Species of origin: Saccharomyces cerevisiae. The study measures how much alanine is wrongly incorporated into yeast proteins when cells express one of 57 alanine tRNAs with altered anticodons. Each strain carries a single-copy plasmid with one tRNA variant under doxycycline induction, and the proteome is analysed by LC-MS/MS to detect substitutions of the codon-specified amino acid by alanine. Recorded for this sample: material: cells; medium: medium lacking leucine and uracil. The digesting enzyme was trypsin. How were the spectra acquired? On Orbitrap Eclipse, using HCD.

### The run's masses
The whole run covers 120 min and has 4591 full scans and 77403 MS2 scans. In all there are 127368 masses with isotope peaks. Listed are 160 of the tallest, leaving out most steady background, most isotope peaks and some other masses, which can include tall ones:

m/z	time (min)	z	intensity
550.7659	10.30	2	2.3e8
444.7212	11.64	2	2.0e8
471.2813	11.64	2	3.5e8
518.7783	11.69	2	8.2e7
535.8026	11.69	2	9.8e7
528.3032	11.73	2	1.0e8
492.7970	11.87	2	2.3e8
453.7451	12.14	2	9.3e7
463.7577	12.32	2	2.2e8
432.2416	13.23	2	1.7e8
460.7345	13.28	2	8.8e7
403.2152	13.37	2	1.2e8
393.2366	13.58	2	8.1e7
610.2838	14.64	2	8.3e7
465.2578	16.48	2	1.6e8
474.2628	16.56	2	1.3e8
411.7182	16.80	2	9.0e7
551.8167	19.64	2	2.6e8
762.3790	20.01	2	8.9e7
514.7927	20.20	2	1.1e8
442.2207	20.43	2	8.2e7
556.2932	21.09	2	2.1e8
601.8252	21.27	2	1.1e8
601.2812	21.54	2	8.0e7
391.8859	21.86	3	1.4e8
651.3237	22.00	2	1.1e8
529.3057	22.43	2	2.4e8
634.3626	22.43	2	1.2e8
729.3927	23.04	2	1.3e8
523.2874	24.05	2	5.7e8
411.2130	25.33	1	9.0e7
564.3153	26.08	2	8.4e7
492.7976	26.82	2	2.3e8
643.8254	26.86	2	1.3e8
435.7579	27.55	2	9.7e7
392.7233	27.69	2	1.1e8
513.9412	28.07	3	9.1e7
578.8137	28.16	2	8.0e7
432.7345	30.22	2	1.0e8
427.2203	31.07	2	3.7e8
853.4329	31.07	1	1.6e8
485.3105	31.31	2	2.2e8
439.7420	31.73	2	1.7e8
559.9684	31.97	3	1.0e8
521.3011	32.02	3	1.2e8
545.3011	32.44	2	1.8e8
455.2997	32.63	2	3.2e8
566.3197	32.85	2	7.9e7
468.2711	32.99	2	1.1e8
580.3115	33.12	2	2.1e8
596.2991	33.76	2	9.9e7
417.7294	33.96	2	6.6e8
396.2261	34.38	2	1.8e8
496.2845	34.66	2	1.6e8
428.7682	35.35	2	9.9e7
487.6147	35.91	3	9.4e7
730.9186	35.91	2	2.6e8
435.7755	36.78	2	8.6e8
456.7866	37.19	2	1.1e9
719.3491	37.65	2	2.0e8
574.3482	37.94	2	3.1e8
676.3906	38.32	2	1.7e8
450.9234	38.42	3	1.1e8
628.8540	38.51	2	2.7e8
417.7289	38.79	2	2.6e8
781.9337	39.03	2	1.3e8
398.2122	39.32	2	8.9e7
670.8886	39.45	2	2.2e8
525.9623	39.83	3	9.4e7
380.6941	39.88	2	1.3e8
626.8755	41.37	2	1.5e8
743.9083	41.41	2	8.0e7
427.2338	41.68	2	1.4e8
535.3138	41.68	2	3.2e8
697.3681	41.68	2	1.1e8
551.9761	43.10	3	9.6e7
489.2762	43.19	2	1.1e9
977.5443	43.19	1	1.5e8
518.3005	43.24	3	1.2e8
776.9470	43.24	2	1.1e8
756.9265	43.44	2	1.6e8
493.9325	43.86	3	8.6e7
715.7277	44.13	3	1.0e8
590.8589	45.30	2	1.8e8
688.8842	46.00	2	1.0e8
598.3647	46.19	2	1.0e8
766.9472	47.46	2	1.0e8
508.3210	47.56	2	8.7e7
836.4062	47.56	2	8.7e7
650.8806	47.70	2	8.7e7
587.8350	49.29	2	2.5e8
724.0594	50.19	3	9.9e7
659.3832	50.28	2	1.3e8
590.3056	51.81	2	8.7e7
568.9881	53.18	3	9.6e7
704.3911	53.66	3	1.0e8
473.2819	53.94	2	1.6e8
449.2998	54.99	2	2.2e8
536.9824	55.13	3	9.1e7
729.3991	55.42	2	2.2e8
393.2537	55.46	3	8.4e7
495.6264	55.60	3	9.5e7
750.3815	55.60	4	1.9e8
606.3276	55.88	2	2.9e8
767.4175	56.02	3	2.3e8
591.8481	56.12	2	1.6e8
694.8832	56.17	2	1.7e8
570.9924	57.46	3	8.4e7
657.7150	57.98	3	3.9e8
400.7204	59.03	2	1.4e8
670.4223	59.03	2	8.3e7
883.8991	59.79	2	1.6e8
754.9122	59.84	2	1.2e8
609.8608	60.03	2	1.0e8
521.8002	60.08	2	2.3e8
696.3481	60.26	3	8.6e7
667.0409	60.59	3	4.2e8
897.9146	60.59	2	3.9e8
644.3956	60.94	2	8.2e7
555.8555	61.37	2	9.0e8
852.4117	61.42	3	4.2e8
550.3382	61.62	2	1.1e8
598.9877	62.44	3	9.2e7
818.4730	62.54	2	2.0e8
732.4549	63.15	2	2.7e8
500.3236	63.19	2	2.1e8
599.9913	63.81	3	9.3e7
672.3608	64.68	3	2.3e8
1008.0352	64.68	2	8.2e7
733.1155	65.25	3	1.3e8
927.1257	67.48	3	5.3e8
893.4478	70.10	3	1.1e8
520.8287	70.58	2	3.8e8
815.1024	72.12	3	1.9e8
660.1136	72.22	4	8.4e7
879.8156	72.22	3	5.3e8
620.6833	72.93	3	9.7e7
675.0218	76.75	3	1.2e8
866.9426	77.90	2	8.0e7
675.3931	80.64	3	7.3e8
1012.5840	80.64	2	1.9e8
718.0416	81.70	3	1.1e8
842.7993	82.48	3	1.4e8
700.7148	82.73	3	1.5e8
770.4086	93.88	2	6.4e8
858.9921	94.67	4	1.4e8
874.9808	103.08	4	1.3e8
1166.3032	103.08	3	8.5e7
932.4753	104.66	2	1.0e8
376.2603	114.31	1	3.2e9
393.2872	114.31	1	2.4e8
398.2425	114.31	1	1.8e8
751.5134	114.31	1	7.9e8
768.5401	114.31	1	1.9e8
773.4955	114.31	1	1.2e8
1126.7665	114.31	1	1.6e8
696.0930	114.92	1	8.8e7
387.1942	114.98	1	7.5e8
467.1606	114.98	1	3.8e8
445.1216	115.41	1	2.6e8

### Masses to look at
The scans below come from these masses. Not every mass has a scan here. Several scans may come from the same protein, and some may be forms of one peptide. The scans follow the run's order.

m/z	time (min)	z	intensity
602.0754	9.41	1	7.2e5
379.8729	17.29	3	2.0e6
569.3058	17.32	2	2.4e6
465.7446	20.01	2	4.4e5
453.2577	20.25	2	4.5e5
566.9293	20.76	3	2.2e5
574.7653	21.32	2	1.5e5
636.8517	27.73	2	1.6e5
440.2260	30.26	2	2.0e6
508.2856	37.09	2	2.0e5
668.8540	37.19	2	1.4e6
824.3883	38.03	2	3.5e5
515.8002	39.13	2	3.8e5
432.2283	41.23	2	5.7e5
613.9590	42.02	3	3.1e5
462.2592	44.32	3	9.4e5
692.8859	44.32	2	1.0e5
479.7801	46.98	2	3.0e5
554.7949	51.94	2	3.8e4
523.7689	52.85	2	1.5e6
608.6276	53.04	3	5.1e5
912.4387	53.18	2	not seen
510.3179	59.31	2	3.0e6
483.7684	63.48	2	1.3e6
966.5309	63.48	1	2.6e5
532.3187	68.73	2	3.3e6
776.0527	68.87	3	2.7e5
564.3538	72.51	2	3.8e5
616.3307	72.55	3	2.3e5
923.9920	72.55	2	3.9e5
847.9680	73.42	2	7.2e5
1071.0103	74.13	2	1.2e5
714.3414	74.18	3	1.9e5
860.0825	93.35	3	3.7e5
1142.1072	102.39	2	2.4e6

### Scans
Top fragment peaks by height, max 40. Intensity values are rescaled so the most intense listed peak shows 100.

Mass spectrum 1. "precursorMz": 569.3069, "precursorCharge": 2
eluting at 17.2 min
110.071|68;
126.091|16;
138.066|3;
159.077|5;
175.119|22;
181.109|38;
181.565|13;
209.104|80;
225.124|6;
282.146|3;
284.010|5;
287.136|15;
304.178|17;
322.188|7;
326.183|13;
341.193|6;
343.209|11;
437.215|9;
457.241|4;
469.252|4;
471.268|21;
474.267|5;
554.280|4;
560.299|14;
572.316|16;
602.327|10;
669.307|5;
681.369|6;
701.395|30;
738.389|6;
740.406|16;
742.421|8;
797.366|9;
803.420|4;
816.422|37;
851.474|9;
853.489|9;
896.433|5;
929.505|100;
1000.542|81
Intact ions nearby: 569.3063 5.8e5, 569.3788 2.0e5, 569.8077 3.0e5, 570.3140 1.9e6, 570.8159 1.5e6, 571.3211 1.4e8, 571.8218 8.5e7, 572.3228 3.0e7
Putative IDs:
  HALDVQK(ac)ER (prob. 0.99)
Peak assignments: imm(H) 110.071; imm(K(ac)-NH3) 126.091; y1 175.119; a2 181.109; b2 209.104; y2-NH3 287.136; b3-H2O 304.178; b3 322.188; b4 437.215; y3-NH3 457.241; y3 474.267; prec-H2O 2+ 560.299; y4 602.327; y5 701.395; y6 816.422; y7 929.505; y8 1000.542

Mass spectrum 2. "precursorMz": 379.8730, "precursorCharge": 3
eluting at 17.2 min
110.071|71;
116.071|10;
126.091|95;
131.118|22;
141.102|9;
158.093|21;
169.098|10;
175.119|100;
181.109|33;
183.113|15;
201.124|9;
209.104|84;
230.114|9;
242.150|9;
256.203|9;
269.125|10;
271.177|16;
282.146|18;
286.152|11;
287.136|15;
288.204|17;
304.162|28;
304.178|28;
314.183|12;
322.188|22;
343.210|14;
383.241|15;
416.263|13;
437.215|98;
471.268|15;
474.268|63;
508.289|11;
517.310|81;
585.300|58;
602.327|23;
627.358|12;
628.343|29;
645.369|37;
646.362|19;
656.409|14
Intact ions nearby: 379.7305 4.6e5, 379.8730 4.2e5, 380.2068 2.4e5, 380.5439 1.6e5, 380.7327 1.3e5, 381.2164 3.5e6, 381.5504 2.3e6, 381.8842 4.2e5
The same neutral mass as scan 1, at another charge and at about the same time. The peaks in common include scan 1's b2, b3, b4, y1, y3 and y4.
Putative IDs:
  HALDVQK(ac)ER (prob. 0.99)
Peak assignments: imm(H) 110.071; imm(K(ac)-NH3) 126.091; y1-NH3 158.093; y1 175.119; a2 181.109; b2 209.104; y2-H2O 286.152; y2-NH3 287.136; y2 304.162; b3-H2O 304.178; b3 322.188; b4 437.215; y3 474.268; y4-NH3 585.300; y4 602.327

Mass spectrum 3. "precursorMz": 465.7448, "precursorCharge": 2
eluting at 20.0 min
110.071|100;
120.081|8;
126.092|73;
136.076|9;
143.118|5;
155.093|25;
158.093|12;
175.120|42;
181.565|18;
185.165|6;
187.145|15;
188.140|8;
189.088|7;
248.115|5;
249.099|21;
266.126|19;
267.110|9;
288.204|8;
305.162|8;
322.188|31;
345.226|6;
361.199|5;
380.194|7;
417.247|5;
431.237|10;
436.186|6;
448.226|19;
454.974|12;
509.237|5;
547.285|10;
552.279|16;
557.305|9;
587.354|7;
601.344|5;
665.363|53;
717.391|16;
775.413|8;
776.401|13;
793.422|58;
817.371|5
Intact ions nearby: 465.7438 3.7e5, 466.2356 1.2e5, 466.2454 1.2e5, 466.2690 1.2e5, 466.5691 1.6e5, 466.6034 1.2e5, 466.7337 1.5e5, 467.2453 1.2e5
Putative IDs:
  HQLTEFR (prob. 0.99)
Peak assignments: imm(H) 110.071; imm(F) 120.081; y1-NH3 158.093; y1 175.120; b2-H2O 248.115; b2-NH3 249.099; b2 266.126; y2-NH3 305.162; y2 322.188; b3-H2O 361.199; y4 552.279; y5 665.363; y6-H2O 775.413; y6-NH3 776.401; y6 793.422

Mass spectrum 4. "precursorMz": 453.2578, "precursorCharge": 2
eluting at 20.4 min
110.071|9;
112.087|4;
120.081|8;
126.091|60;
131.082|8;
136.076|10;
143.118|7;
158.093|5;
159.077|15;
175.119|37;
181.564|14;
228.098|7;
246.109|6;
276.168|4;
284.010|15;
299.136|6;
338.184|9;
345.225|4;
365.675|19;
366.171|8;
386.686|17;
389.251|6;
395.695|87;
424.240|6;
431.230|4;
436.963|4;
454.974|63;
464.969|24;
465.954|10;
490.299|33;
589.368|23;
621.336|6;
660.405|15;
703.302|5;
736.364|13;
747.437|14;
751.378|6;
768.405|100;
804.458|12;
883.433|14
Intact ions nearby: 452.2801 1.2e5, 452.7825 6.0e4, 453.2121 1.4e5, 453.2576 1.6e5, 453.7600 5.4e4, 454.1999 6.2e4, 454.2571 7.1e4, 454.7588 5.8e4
Putative IDs:
  TGSAVTLTR (prob. 0.99)
Peak assignments: imm(R-NH3) 112.087; a2 131.082; y1-NH3 158.093; b2 159.077; y1 175.119; b3-H2O 228.098; b3 246.109; y2 276.168; b4-H2O 299.136; y3 389.251; y4 490.299; y5 589.368; y6 660.405; y7 747.437; y8 804.458

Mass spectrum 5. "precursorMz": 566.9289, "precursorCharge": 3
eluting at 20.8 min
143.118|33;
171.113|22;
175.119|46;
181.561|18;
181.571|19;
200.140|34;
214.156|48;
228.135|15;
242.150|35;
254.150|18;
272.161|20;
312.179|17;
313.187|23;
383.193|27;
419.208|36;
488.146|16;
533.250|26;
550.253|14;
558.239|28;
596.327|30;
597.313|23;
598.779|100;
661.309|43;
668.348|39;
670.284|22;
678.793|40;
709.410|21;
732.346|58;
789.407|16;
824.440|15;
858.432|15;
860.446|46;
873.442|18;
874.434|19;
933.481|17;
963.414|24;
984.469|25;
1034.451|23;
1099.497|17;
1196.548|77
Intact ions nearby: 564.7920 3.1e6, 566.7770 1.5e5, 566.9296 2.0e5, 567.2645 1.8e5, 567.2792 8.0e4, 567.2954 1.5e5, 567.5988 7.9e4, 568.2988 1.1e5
Putative IDs:
  VATAC(cam)PDC(cam)DINK(ac)HR (prob. 0.99)
Peak assignments: a2 143.118; b2 171.113; y1 175.119; internal IN-CO 200.140; internal IN 228.135; b3-H2O 254.150; b3 272.161; y2 312.179; internal PDC(cam)D 488.146; y8 2+ 550.253; y4 596.327; y9 2+ 598.779; y10-NH3 2+ 670.284; y10 2+ 678.793; y5 709.410; y6 824.440; y7 984.469; y8 1099.497; y9 1196.548

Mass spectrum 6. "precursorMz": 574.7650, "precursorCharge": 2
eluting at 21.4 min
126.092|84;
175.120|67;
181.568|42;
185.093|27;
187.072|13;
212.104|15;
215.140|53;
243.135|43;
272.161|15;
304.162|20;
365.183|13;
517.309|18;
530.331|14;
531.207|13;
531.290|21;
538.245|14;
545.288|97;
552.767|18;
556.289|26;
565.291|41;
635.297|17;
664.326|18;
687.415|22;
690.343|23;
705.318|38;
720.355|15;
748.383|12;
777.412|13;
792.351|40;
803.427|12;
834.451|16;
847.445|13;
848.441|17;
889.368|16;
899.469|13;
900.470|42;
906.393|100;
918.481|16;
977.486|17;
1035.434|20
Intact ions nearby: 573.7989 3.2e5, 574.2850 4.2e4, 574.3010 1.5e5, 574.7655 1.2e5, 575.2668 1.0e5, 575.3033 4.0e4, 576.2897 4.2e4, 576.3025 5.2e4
Putative IDs:
  LENSC(cam)PLC(cam)R (prob. 0.99)
Peak assignments: y1 175.120; a2 215.140; b2 243.135; internal C(cam)PLC(cam) 531.207; y4 545.288; y5 705.318; y6 792.351; y7-NH3 889.368; y7 906.393; y8 1035.434

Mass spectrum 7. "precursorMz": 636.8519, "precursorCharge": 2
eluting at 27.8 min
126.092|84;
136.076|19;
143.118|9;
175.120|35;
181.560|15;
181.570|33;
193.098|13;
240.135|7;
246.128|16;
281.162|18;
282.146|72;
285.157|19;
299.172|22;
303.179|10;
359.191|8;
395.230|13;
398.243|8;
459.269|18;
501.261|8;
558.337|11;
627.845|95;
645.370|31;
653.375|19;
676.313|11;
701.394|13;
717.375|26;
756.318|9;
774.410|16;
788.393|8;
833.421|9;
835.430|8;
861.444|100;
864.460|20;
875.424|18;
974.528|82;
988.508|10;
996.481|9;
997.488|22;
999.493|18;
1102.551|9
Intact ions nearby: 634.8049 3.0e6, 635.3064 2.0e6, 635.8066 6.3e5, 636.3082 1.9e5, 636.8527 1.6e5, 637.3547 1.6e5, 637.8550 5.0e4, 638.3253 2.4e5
Putative IDs:
  QK(ac)ISESVGVQR (prob. 0.98)
Peak assignments: imm(K(ac)-NH3) 126.092; imm(K(ac)) 143.118; y1 175.120; b2-H2O 281.162; b2-NH3 282.146; internal GVQ 285.157; b2 299.172; y2 303.179; b3-NH3 395.230; y4 459.269; y5 558.337; prec-H2O 2+ 627.845; y6 645.370; y7 774.410; y8 861.444; y9 974.528

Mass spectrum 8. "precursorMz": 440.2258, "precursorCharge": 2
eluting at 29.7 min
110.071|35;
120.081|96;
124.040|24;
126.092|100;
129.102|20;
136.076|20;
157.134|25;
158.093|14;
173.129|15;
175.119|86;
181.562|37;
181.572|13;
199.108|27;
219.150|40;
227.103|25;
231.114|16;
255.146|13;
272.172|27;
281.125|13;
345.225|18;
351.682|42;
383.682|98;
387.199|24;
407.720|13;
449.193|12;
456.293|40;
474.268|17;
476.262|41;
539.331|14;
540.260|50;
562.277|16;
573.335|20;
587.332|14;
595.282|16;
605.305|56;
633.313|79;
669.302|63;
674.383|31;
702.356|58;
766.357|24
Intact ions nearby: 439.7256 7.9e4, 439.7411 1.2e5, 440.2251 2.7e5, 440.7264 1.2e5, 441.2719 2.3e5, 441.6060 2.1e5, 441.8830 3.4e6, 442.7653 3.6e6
Putative IDs:
  IPEAM(ox)FR (prob. 0.98)
Peak assignments: imm(F) 120.081; y1-NH3 158.093; y1 175.119; y6-CH4SO 2+ 351.682; y6 2+ 383.682; y4-CH4SO 476.262; y4 540.260; y5-CH4SO 605.305; y5 669.302; y6-CH4SO 702.356; y6 766.357

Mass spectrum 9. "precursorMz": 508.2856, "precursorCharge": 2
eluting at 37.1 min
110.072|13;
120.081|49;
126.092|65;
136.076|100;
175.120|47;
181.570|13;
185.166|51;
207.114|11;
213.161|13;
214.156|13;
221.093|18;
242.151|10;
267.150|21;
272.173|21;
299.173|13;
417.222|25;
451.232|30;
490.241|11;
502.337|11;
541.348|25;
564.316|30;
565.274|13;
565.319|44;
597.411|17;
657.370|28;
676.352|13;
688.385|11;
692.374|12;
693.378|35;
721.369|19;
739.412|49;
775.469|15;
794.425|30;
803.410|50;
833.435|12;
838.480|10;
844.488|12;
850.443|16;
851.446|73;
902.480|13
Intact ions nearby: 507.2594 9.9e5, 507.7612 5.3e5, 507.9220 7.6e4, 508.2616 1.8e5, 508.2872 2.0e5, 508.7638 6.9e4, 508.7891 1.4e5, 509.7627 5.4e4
Putative IDs:
  IVDM(ox)GLVPR (prob. 0.99)
Peak assignments: y1 175.120; a2 185.166; b2 213.161; y2 272.173; y5 541.348; y6 688.385; y7-CH4SO 739.412; y7 803.410; y8-CH4SO 838.480; y8 902.480
Looks chimeric with: YGTQIFER (2+), giving b2 221.093; y3 451.232; y4 564.316; y5 692.374; y7 850.443

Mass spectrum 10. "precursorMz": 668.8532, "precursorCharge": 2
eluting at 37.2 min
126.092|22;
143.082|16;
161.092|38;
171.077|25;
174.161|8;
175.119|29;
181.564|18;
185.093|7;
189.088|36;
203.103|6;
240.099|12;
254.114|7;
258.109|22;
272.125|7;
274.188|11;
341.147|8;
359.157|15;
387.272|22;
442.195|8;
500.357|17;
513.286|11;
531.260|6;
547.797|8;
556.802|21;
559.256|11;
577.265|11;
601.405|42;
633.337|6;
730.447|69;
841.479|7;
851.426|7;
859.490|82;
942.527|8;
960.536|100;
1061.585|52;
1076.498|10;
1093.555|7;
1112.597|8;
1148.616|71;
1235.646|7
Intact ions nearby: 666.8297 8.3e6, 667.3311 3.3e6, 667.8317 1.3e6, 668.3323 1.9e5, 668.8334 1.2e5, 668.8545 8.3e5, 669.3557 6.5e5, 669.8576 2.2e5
Putative IDs:
  TSSTTEETILVR (prob. 0.99)
Peak assignments: a2 161.092; b2-H2O 171.077; y1 175.119; internal TT-H2O 185.093; b2 189.088; internal TT 203.103; b3-H2O 258.109; y2 274.188; b4-H2O 359.157; y3 387.272; y4 500.357; y5 601.405; y6 730.447; y7-H2O 841.479; y7 859.490; y8-H2O 942.527; y8 960.536; y9 1061.585; y10 1148.616; y11 1235.646

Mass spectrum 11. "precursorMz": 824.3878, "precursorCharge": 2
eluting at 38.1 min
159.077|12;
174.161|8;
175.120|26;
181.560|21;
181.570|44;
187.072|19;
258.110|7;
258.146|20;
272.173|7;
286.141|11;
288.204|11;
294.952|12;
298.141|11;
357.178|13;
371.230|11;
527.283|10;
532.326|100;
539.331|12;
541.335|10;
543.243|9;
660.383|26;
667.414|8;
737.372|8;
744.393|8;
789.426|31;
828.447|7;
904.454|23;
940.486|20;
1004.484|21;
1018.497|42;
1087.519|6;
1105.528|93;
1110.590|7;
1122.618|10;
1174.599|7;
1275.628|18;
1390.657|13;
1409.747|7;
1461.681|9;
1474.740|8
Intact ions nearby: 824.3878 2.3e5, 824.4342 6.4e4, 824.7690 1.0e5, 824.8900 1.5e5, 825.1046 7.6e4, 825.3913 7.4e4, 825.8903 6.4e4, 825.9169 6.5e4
Putative IDs:
  GEADK(ac)SNDEQPFIR (prob. 0.99)
Peak assignments: a2 159.077; y1 175.120; b2 187.072; b3 258.110; internal K(ac)S 258.146; internal DK(ac) 286.141; y2 288.204; internal ADK(ac) 357.178; y4 532.326; b5 543.243; y5 660.383; y6 789.426; y7 904.454; y8 1018.497; y9-H2O 1087.519; y9 1105.528; y10 1275.628; y11 1390.657

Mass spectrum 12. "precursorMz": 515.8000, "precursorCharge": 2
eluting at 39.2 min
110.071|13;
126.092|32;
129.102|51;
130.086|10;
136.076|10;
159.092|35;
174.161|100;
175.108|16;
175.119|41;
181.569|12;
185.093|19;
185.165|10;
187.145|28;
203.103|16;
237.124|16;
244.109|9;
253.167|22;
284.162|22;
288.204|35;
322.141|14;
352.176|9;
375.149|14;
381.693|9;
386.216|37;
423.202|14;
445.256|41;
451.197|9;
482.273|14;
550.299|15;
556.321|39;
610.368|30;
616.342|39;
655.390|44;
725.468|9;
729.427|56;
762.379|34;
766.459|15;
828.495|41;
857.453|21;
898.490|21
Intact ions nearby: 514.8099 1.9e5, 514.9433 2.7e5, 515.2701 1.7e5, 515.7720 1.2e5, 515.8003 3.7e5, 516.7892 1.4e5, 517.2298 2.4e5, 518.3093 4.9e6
Putative IDs:
  TTVLVNDIR (prob. 0.99)
Peak assignments: a2 175.108; y1 175.119; b2-H2O 185.093; b2 203.103; b3-H2O 284.162; y2 288.204; y5 616.342; y6 729.427; y7 828.495
Looks chimeric with: LRPDFLDR (2+), giving b4 482.273; y4 550.299; y6 762.379; b7 857.453

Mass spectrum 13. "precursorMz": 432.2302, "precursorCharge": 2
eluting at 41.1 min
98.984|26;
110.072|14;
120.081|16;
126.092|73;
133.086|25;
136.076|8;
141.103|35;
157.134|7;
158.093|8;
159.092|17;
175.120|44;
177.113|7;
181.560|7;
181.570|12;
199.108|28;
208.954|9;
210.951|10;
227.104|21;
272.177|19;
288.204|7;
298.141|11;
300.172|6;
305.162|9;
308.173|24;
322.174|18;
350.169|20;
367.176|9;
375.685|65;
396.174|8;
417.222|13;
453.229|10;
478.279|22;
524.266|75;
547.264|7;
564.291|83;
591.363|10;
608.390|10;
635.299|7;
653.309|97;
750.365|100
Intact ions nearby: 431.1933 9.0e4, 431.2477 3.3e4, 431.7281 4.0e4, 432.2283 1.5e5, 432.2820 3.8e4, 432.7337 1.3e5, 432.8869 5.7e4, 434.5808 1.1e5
Against scan 8, this peptide measures about 15.99 Da lighter. The peaks in common include that scan's y1. Shifted by that mass, divided by the ion's charge: that scan's y4 to 524.266, y5 to 653.309, y6 to 750.365, y6 2+ to 375.685.
Putative IDs:
  IPEAMFR (prob. 0.90)
Peak assignments: imm(F) 120.081; y1-NH3 158.093; y1 175.120; internal PE-CO 199.108; internal PE 227.104; internal PEA 298.141; y2-NH3 305.162; b3-H2O 322.174; y6-NH3 2+ 367.176; y6 2+ 375.685; y3 453.229; y4 524.266; y5-H2O 635.299; y5 653.309; y6 750.365

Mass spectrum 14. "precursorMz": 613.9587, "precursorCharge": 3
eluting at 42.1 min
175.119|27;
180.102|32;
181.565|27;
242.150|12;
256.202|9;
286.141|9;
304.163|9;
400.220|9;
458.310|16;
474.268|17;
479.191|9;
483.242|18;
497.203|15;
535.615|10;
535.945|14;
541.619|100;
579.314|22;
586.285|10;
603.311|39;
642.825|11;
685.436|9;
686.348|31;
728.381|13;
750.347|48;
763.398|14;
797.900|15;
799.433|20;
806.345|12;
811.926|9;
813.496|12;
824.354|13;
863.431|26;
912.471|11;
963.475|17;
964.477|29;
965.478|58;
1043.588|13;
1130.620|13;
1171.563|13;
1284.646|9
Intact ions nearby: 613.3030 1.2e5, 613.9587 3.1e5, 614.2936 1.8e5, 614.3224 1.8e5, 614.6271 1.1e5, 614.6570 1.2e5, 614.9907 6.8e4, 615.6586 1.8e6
Putative IDs:
  QNSQSFDK(ac)LM(ox)EK(ac)ER (prob. 0.40)
Peak assignments: y1 175.119; y2 304.163; y3 474.268; y4-NH3 586.285; y4 603.311; y5-CH4SO 686.348; y5 750.347; y6-CH4SO 799.433; y6 863.431

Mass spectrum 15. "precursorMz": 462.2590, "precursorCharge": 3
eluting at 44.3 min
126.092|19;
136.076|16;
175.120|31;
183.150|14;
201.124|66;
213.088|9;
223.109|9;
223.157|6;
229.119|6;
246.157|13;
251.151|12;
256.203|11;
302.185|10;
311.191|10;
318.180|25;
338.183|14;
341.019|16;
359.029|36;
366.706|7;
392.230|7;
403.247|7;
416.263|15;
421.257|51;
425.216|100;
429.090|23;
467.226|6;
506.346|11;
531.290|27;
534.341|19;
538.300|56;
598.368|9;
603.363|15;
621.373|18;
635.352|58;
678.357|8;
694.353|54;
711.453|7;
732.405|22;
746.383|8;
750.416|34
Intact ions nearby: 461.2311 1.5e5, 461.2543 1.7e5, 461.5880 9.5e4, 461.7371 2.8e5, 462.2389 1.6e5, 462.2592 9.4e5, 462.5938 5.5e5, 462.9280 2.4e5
Putative IDs:
  K(ac)IHISEPLSYR (prob. 0.99)
Peak assignments: imm(K(ac)-NH3) 126.092; imm(Y) 136.076; y1 175.120; internal IS 201.124; internal IH-CO 223.157; internal IH 251.151; a2 256.203; b5-H2O 2+ 302.185; b5 2+ 311.191; y5 2+ 318.180; y2 338.183; b6-H2O 2+ 366.706; b3-H2O 403.247; b3 421.257; y3 425.216; internal HISE 467.226; a4 506.346; b4 534.341; y4 538.300; b5-H2O 603.363; b5 621.373; y5 635.352; b6-H2O 732.405; y6-H2O 746.383; b6 750.416

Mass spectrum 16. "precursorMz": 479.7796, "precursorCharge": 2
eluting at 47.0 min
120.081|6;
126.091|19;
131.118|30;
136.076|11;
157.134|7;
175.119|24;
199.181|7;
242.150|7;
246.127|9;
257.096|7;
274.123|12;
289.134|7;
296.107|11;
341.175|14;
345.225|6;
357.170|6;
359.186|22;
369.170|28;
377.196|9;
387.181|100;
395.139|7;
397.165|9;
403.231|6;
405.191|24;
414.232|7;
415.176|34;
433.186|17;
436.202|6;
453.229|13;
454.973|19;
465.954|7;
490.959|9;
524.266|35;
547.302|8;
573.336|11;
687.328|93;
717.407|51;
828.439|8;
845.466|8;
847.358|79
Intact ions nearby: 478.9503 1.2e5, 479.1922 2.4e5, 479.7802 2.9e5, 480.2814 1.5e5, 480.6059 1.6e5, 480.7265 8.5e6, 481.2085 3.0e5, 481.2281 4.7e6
Putative IDs:
  LQGIQMLR (prob. 0.90)
Peak assignments: y1 175.119; b2 242.150; y4 547.302; y6 717.407; y7-NH3 828.439; y7 845.466

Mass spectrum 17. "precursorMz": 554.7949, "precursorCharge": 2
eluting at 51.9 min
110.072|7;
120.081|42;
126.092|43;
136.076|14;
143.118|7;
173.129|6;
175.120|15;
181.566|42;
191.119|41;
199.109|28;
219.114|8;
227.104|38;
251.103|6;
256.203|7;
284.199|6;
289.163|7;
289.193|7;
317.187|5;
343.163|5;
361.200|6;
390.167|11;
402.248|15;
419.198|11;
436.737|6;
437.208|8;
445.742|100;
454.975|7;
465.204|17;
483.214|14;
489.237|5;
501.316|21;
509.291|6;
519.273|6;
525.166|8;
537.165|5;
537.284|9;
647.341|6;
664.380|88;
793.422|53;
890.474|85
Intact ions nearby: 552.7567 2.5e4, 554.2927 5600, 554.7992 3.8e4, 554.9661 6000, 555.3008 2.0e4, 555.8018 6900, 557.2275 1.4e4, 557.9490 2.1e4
Putative IDs:
  AFPEYVLNR (prob. 0.99)
Peak assignments: imm(F) 120.081; imm(Y) 136.076; y1 175.120; a2 191.119; internal PE-CO 199.109; b2 219.114; internal PE 227.104; y2 289.163; internal PEY 390.167; y3 402.248; y7-H2O 2+ 436.737; y7 2+ 445.742; internal PEYV 489.237; y4 501.316; y8 2+ 519.273; y5 664.380; y6 793.422; y7 890.474

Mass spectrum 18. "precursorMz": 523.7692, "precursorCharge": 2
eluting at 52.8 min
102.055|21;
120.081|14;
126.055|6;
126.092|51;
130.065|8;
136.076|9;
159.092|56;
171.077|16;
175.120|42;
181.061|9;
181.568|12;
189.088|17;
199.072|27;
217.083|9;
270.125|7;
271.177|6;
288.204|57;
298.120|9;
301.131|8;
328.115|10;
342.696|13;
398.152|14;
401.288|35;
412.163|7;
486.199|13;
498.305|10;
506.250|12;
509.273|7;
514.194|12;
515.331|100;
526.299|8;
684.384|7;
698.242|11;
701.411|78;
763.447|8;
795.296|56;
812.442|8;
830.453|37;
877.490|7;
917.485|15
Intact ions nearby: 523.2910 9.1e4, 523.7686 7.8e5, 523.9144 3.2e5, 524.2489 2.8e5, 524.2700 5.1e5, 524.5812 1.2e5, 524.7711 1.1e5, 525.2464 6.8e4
Putative IDs:
  ESEWNILR (prob. 0.99)
Peak assignments: a1 102.055; imm(W) 159.092; y1 175.120; a2 189.088; b2-H2O 199.072; b2 217.083; y2-NH3 271.177; y2 288.204; internal WN 301.131; b3-H2O 328.115; y5-NH3 2+ 342.696; y3 401.288; y4-NH3 498.305; b4-H2O 514.194; y4 515.331; y5-NH3 684.384; y5 701.411; y6-H2O 812.442; y6 830.453; y7 917.485

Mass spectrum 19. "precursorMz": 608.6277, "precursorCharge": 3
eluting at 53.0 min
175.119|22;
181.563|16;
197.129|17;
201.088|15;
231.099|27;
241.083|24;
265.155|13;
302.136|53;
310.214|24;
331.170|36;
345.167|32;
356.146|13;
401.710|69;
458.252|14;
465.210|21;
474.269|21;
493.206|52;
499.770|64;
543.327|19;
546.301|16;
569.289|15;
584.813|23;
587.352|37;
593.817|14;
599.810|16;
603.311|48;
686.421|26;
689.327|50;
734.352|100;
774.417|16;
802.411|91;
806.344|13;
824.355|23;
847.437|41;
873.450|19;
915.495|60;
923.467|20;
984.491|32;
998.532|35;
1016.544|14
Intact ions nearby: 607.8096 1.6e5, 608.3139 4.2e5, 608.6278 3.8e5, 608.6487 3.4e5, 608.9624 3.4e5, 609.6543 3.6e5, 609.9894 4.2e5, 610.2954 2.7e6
Putative IDs:
  QNSQSFDK(ac)LMEK(ac)ER (prob. 0.40)
Peak assignments: y1 175.119; y3 474.269; y4 603.311; y5 734.352; y6 847.437

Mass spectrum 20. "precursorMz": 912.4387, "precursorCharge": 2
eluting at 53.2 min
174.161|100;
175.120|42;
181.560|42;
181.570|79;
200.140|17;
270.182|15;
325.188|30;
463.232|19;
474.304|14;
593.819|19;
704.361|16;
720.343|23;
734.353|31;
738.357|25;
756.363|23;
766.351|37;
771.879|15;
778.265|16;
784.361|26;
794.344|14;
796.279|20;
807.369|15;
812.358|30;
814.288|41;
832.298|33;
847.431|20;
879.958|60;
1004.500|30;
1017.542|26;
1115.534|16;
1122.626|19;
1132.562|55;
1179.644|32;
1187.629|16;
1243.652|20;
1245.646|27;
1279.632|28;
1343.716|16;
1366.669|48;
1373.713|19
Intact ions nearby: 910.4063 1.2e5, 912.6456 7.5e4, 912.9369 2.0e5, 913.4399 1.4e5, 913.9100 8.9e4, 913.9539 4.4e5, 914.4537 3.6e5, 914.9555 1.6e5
Putative IDs:
  QNSQSFDK(ac)LMEK(ac)ER (prob. 0.90)
Peak assignments: y1 175.120; y5 734.353; y6 847.431; y7 1017.542; y8-NH3 1115.534; y8 1132.562; y9 1279.632; y10 1366.669

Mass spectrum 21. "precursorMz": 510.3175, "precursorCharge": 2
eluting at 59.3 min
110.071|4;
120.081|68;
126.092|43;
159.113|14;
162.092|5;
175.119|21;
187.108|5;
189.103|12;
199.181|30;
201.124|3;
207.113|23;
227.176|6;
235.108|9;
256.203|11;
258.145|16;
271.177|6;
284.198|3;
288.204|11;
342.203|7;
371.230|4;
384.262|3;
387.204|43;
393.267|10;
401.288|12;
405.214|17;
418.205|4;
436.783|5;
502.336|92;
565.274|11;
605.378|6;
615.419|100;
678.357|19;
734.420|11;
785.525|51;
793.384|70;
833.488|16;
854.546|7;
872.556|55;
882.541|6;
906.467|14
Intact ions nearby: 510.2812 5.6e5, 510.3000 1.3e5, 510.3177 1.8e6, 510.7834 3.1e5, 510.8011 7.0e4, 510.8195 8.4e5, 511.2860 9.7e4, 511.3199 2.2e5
Putative IDs:
  FSK(ac)ITILR (prob. 0.99)
Peak assignments: imm(F) 120.081; imm(K(ac)-NH3) 126.092; y1 175.119; a2 207.113; b2 235.108; internal K(ac)I-CO 256.203; internal SK(ac) 258.145; y2-NH3 271.177; internal K(ac)I 284.198; y2 288.204; internal SK(ac)I 371.230; y3-NH3 384.262; b3-H2O 387.204; y6 2+ 393.267; y3 401.288; b3 405.214; y7 2+ 436.783; y4 502.336; y5 615.419; y6 785.525; y7-H2O 854.546; y7 872.556
Looks chimeric with: IIDLFNER (2+), giving b2 227.176; b3 342.203; y3 418.205; y4 565.274; y5 678.357; y6 793.384; y7 906.467

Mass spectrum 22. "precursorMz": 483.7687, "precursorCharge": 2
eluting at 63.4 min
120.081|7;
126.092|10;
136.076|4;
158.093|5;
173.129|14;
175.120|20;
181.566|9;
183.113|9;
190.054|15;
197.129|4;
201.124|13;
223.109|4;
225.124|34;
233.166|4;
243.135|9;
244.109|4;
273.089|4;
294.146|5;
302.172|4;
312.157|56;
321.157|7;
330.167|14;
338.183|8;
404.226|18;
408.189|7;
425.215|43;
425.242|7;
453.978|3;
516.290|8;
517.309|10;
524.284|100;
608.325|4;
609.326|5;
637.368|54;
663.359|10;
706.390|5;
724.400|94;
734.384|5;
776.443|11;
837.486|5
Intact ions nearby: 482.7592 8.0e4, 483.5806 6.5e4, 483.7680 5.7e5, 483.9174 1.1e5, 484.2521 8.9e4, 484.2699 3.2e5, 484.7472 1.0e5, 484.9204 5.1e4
Putative IDs:
  (ac)-SLSLVSYR (prob. 0.99)
Peak assignments: imm(Y) 136.076; y1-NH3 158.093; internal LS-CO 173.129; y1 175.120; internal LS-H2O 183.113; internal LS 201.124; b2-H2O 225.124; b2 243.135; a3 302.172; b3-H2O 312.157; y2-NH3 321.157; b3 330.167; y2 338.183; y3-NH3 408.189; y3 425.215; b4-H2O 425.242; y4 524.284; y5 637.368; y6-H2O 706.390; y6 724.400; y7 837.486

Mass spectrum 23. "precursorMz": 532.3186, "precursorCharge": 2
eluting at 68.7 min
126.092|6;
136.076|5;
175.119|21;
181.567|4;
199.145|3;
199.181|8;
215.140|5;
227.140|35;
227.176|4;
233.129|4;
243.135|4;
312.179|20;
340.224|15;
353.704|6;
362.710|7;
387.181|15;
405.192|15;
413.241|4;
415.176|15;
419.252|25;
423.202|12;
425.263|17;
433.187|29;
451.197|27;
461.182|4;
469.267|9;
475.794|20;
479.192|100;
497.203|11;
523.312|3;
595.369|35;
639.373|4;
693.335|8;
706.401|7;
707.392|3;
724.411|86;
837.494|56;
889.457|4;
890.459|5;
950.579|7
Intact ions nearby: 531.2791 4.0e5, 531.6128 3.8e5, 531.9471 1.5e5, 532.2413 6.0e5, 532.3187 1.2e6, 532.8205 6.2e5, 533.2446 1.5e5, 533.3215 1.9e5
Putative IDs:
  (ac)-ALLEK(ac)LHR (prob. 0.99)
Peak assignments: imm(K(ac)-NH3) 126.092; y1 175.119; a2 199.145; internal LL-CO 199.181; internal LE-CO 215.140; b2 227.140; internal LL 227.176; internal LE 243.135; y2 312.179; b3 340.224; y5-H2O 2+ 353.704; y5 2+ 362.710; internal LEK(ac) 413.241; y6 2+ 419.252; y3 425.263; b4 469.267; y7 2+ 475.794; prec-H2O 2+ 523.312; y4 595.369; b5 639.373; y5-H2O 706.401; y5-NH3 707.392; y5 724.411; y6 837.494; y7 950.579

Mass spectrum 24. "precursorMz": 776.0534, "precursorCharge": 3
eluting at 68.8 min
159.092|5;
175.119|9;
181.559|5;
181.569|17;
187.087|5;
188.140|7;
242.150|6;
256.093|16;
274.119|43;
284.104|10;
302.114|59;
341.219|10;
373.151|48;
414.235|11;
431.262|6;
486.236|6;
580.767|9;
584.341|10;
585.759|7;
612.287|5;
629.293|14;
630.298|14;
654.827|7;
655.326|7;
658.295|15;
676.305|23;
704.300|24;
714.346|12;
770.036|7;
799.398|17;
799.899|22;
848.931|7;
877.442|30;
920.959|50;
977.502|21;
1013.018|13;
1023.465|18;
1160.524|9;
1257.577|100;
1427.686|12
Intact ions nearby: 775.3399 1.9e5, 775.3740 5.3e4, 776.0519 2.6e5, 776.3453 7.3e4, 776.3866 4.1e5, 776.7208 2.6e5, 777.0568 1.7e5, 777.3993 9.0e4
Putative IDs:
  DWALSGVK(ac)K(ac)PHGNEAFSGWR (prob. 0.90)
Peak assignments: imm(W) 159.092; y1 175.119; a2 274.119; b2-H2O 284.104; b2 302.114; internal K(ac)K(ac) 341.219; b3 373.151; internal SGVK(ac) 414.235; b4 486.236; y10 2+ 580.767; y11 2+ 629.293; y12 2+ 714.346; y13 2+ 799.398; y13 2+ 13C 799.899; y14 2+ 848.931; y15 2+ 877.442; y16 2+ 920.959; y17 2+ 977.502; y18 2+ 1013.018; y9 1023.465; y10 1160.524; y11 1257.577; y12 1427.686

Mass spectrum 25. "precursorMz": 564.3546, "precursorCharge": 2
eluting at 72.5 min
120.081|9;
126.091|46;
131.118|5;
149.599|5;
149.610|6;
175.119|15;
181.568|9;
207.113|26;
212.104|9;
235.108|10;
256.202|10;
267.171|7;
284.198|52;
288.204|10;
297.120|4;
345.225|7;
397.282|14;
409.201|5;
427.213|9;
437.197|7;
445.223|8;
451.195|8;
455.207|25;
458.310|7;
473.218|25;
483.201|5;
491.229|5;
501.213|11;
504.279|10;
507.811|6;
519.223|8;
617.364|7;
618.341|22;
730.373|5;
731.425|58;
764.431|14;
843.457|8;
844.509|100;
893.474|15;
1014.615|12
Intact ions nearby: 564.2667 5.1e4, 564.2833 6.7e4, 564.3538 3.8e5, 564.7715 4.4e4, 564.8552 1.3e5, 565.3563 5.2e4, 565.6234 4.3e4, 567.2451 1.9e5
Putative IDs:
  LK(ac)ILC(cam)LGIR (prob. 0.99)
Peak assignments: imm(K(ac)-NH3) 126.091; y1 175.119; a2 256.202; b2-NH3 267.171; b2 284.198; y2 288.204; y3 345.225; b3 397.282; y4 458.310; y8 2+ 507.811; y5 618.341; y6 731.425; y7 844.509; y8 1014.615

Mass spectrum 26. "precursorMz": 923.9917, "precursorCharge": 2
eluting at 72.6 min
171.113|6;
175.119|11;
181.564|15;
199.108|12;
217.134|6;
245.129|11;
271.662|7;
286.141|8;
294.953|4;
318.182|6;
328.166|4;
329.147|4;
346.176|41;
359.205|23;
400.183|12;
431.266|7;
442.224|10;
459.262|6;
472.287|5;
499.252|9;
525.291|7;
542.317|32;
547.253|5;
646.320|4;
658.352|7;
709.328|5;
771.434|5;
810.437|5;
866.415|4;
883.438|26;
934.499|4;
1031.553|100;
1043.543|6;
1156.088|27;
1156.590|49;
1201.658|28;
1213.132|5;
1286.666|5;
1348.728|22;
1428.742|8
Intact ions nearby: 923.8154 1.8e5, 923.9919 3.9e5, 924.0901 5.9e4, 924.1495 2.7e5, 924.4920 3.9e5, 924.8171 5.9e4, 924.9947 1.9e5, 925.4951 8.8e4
Putative IDs:
  VNDK(ac)FK(ac)PYLDALPSR (prob. 0.90)
Peak assignments: y1 175.119; internal DK(ac) 286.141; internal K(ac)F 318.182; b3 329.147; y3 359.205; internal NDK(ac) 400.183; y4 472.287; b4 499.252; internal NDK(ac)F 547.253; b5 646.320; y6 658.352; y7 771.434; y8 934.499; y9 1031.553; y10 1201.658; y11 1348.728

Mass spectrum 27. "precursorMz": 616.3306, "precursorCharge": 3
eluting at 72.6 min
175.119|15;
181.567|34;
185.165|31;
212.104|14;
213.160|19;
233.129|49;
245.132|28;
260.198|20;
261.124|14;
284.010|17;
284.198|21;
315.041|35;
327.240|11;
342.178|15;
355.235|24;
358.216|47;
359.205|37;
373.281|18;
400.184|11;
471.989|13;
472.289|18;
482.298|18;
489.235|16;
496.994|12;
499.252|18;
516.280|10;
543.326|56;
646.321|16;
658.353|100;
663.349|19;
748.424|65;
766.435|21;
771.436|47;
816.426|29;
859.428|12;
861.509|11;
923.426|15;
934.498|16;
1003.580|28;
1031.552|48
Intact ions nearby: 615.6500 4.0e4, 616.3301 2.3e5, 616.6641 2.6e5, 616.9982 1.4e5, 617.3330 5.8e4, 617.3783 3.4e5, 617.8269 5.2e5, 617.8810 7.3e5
Same neutral mass as scan 26, in a different charge state and at about the same time. Shared peaks include that scan's b5, y1, y3, y4, y6, y7, y8 and y9.
Putative IDs:
  VNDK(ac)FK(ac)PYLDALPSR (prob. 0.85)
Peak assignments: y1 175.119; internal PY-CO 233.129; internal PY 261.124; y3-NH3 342.178; y3 359.205; internal NDK(ac) 400.184; y4 472.289; internal PYLD 489.235; b4 499.252; y9 2+ 516.280; y5 543.326; b5 646.321; y6 658.353; y7 771.436; b6 816.426; y8 934.498; y9 1031.552

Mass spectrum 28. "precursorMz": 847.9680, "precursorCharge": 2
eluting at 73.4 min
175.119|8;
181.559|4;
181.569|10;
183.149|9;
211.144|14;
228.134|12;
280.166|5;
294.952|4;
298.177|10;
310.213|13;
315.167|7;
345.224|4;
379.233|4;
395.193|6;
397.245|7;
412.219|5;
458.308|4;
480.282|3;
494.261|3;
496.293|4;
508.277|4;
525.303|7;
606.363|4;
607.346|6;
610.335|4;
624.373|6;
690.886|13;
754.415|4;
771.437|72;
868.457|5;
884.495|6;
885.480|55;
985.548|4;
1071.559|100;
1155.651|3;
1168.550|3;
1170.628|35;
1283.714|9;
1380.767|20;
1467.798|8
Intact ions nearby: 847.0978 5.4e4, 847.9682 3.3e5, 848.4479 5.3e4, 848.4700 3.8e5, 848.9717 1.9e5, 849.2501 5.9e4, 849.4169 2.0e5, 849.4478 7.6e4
Putative IDs:
  LNSPLVWNPSELK(ac)R (prob. 0.99)
Peak assignments: y1 175.119; internal PL-CO 183.149; internal PL 211.144; b2 228.134; internal SPL-H2O 280.166; internal SPL 298.177; internal PLV 310.213; b3 315.167; y2 345.224; b4-NH3 395.193; internal SPLV 397.245; b4 412.219; y3 458.308; internal PLVW 496.293; b5-NH3 508.277; b5 525.303; b6-H2O 606.363; b6-NH3 607.346; internal PLVWN 610.335; b6 624.373; y11 2+ 690.886; y6-NH3 754.415; y6 771.437; y7-NH3 868.457; y7 885.480; y8 1071.559; y9 1170.628; y10 1283.714; y11 1380.767; y12 1467.798

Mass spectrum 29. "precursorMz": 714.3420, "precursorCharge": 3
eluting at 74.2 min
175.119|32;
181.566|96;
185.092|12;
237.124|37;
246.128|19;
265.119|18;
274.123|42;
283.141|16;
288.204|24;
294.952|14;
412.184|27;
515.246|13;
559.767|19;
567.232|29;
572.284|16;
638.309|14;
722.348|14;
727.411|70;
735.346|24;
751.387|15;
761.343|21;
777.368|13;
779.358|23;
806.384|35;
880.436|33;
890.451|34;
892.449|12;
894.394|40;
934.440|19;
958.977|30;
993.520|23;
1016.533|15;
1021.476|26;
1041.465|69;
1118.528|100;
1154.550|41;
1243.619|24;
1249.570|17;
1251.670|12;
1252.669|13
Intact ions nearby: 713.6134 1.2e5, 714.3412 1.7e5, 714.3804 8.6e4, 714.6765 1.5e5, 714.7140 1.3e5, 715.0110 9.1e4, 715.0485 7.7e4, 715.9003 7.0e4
Putative IDs:
  TYISENALMPSQAYSYFR (prob. 0.99)
Peak assignments: y1 175.119; a2 237.124; b2 265.119; y9 2+ 559.767; y4 572.284; y5 735.346; b7-H2O 761.343; b7 779.358; y6 806.384; b8 892.449; y7 934.440; y8 1021.476; y9 1118.528; y10 1249.570

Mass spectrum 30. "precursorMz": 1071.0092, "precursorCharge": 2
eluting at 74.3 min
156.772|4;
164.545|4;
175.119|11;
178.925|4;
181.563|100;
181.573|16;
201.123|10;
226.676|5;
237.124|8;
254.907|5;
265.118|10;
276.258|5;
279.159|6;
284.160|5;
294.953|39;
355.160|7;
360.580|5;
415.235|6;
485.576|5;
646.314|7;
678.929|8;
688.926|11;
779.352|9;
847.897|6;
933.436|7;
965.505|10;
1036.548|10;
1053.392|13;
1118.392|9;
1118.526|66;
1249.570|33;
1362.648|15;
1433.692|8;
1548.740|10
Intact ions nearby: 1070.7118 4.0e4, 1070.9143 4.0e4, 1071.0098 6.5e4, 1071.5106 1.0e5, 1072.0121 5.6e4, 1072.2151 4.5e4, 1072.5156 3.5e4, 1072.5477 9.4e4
The same neutral mass as scan 29, at another charge and at about the same time. Recurring here: scan 29's b2, b7, y1, y9 and y10.
Putative IDs:
  TYISENALMPSQAYSYFR (prob. 0.90)
Peak assignments: y1 175.119; a2 237.124; b2 265.118; b7 779.352; y9 1118.526; y10 1249.570; y11 1362.648; y12 1433.692

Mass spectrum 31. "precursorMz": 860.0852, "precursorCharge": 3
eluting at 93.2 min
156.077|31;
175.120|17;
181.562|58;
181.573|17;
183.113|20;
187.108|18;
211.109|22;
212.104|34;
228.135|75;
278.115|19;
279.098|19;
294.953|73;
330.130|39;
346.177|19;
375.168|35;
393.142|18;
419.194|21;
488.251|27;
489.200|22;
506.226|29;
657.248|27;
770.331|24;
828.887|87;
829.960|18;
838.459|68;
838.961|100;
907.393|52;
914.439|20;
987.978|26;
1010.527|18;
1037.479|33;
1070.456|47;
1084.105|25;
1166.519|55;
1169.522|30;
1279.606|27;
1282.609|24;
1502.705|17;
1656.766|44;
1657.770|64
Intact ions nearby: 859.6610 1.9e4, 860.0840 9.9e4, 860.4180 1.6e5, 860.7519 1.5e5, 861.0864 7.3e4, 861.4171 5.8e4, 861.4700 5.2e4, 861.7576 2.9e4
Putative IDs:
  LNYDVFGLPNYLVYHIEEENH (prob. 0.99)
Peak assignments: y1 156.077; b2-NH3 211.109; b2 228.135; internal PNY 375.168; internal NYD 393.142; internal DVFG 419.194; internal LPNY 488.251; b4-NH3 489.200; b4 506.226; y5 657.248; y6 770.331; y13 2+ 828.887; y7 907.393; y8 1070.456; y9 1169.522; b11-NH3 1279.606; y10 1282.609; y13 1656.766; y13 13C 1657.770

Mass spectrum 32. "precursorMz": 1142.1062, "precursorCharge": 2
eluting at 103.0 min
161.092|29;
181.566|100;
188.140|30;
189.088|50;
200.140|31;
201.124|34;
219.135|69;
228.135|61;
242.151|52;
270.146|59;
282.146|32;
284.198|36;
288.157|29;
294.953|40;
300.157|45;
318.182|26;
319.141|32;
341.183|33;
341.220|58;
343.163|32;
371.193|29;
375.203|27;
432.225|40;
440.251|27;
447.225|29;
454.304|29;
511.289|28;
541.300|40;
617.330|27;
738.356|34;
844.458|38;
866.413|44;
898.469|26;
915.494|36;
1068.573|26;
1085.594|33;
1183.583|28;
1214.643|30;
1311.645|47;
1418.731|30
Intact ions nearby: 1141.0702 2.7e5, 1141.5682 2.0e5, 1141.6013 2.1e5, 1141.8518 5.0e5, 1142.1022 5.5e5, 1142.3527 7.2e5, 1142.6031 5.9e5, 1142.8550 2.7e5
Putative IDs: unknown

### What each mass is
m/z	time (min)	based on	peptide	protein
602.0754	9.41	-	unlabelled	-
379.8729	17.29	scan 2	HALDVQK(ac)ER	MNN9
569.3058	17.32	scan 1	HALDVQK(ac)ER	MNN9
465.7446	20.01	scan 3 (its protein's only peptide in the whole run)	HQLTEFR	DSL1 (rests on one peptide)
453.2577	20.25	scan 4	TGSAVTLTR	MDS3
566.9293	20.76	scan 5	VATAC(cam)PDC(cam)DINK(ac)HR	MDS3
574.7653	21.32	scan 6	LENSC(cam)PLC(cam)R	SAN1
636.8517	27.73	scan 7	QK(ac)ISESVGVQR	SAN1
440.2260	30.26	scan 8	IPEAM(ox)FR	GAA1
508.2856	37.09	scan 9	IVDM(ox)GLVPR	GAA1
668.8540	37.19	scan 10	TSSTTEETILVR	RKM1
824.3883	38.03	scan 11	GEADK(ac)SNDEQPFIR	TRS130
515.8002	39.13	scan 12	TTVLVNDIR	MDS3
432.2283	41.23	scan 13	IPEAMFR	GAA1
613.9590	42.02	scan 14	QNSQSFDK(ac)LM(ox)EK(ac)ER (only a guess)	MNN9, if the peptide is right
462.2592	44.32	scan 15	K(ac)IHISEPLSYR	GAA1
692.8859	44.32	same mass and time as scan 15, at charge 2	K(ac)IHISEPLSYR	GAA1
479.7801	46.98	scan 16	LQGIQMLR	RKM1
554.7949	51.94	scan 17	AFPEYVLNR	RKM1
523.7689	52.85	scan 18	ESEWNILR	GAA1
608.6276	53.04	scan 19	QNSQSFDK(ac)LMEK(ac)ER (only a guess)	MNN9, if the peptide is right
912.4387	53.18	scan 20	QNSQSFDK(ac)LMEK(ac)ER	MNN9
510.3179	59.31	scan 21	FSK(ac)ITILR	MNN9
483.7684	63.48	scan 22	(ac)-SLSLVSYR	MNN9
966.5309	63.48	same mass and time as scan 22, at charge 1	(ac)-SLSLVSYR	MNN9
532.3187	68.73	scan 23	(ac)-ALLEK(ac)LHR	GAA1
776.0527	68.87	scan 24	DWALSGVK(ac)K(ac)PHGNEAFSGWR	GAA1
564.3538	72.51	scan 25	LK(ac)ILC(cam)LGIR	GAA1
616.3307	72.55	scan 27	VNDK(ac)FK(ac)PYLDALPSR	RKM1
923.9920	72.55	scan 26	VNDK(ac)FK(ac)PYLDALPSR	RKM1
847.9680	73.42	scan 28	LNSPLVWNPSELK(ac)R	RKM1
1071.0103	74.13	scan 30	TYISENALMPSQAYSYFR	GAA1
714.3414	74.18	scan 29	TYISENALMPSQAYSYFR	GAA1
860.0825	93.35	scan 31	LNYDVFGLPNYLVYHIEEENH	MNN9
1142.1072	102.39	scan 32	unlabelled	-

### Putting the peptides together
- Scans 1, 2, 20, 21, 22 and 31: 5 peptides of Mannan polymerase complexes subunit MNN9 (MNN9, P39107). These scans cover residues 2-9, 179-209 and 375-395 of its 395 residues. Scans 14 and 19 may belong here too.
- Scans 4, 5 and 12: 3 peptides of Negative regulator of sporulation MDS3 (MDS3, P53094). These scans cover residues 42-50, 402-415 and 1442-1450 of its 1487 residues.
- Scans 6 and 7: 2 peptides of Protein SAN1 (SAN1, P22470). These scans cover residues 272-291 of its 610 residues.
- Scans 8, 9, 13, 15, 18, 23, 24, 25, 29 and 30: 8 peptides of GPI transamidase component GAA1 (GAA1, P39012). These scans cover residues 2-9, 11-19, 51-76, 271-299, 321-327 and 438-448 of its 614 residues.
- Scans 10, 16, 17, 26, 27 and 28: 5 peptides of Ribosomal lysine N-methyltransferase 1 (RKM1, Q08961). These scans cover residues 99-127, 214-222, 391-398 and 571-582 of its 583 residues.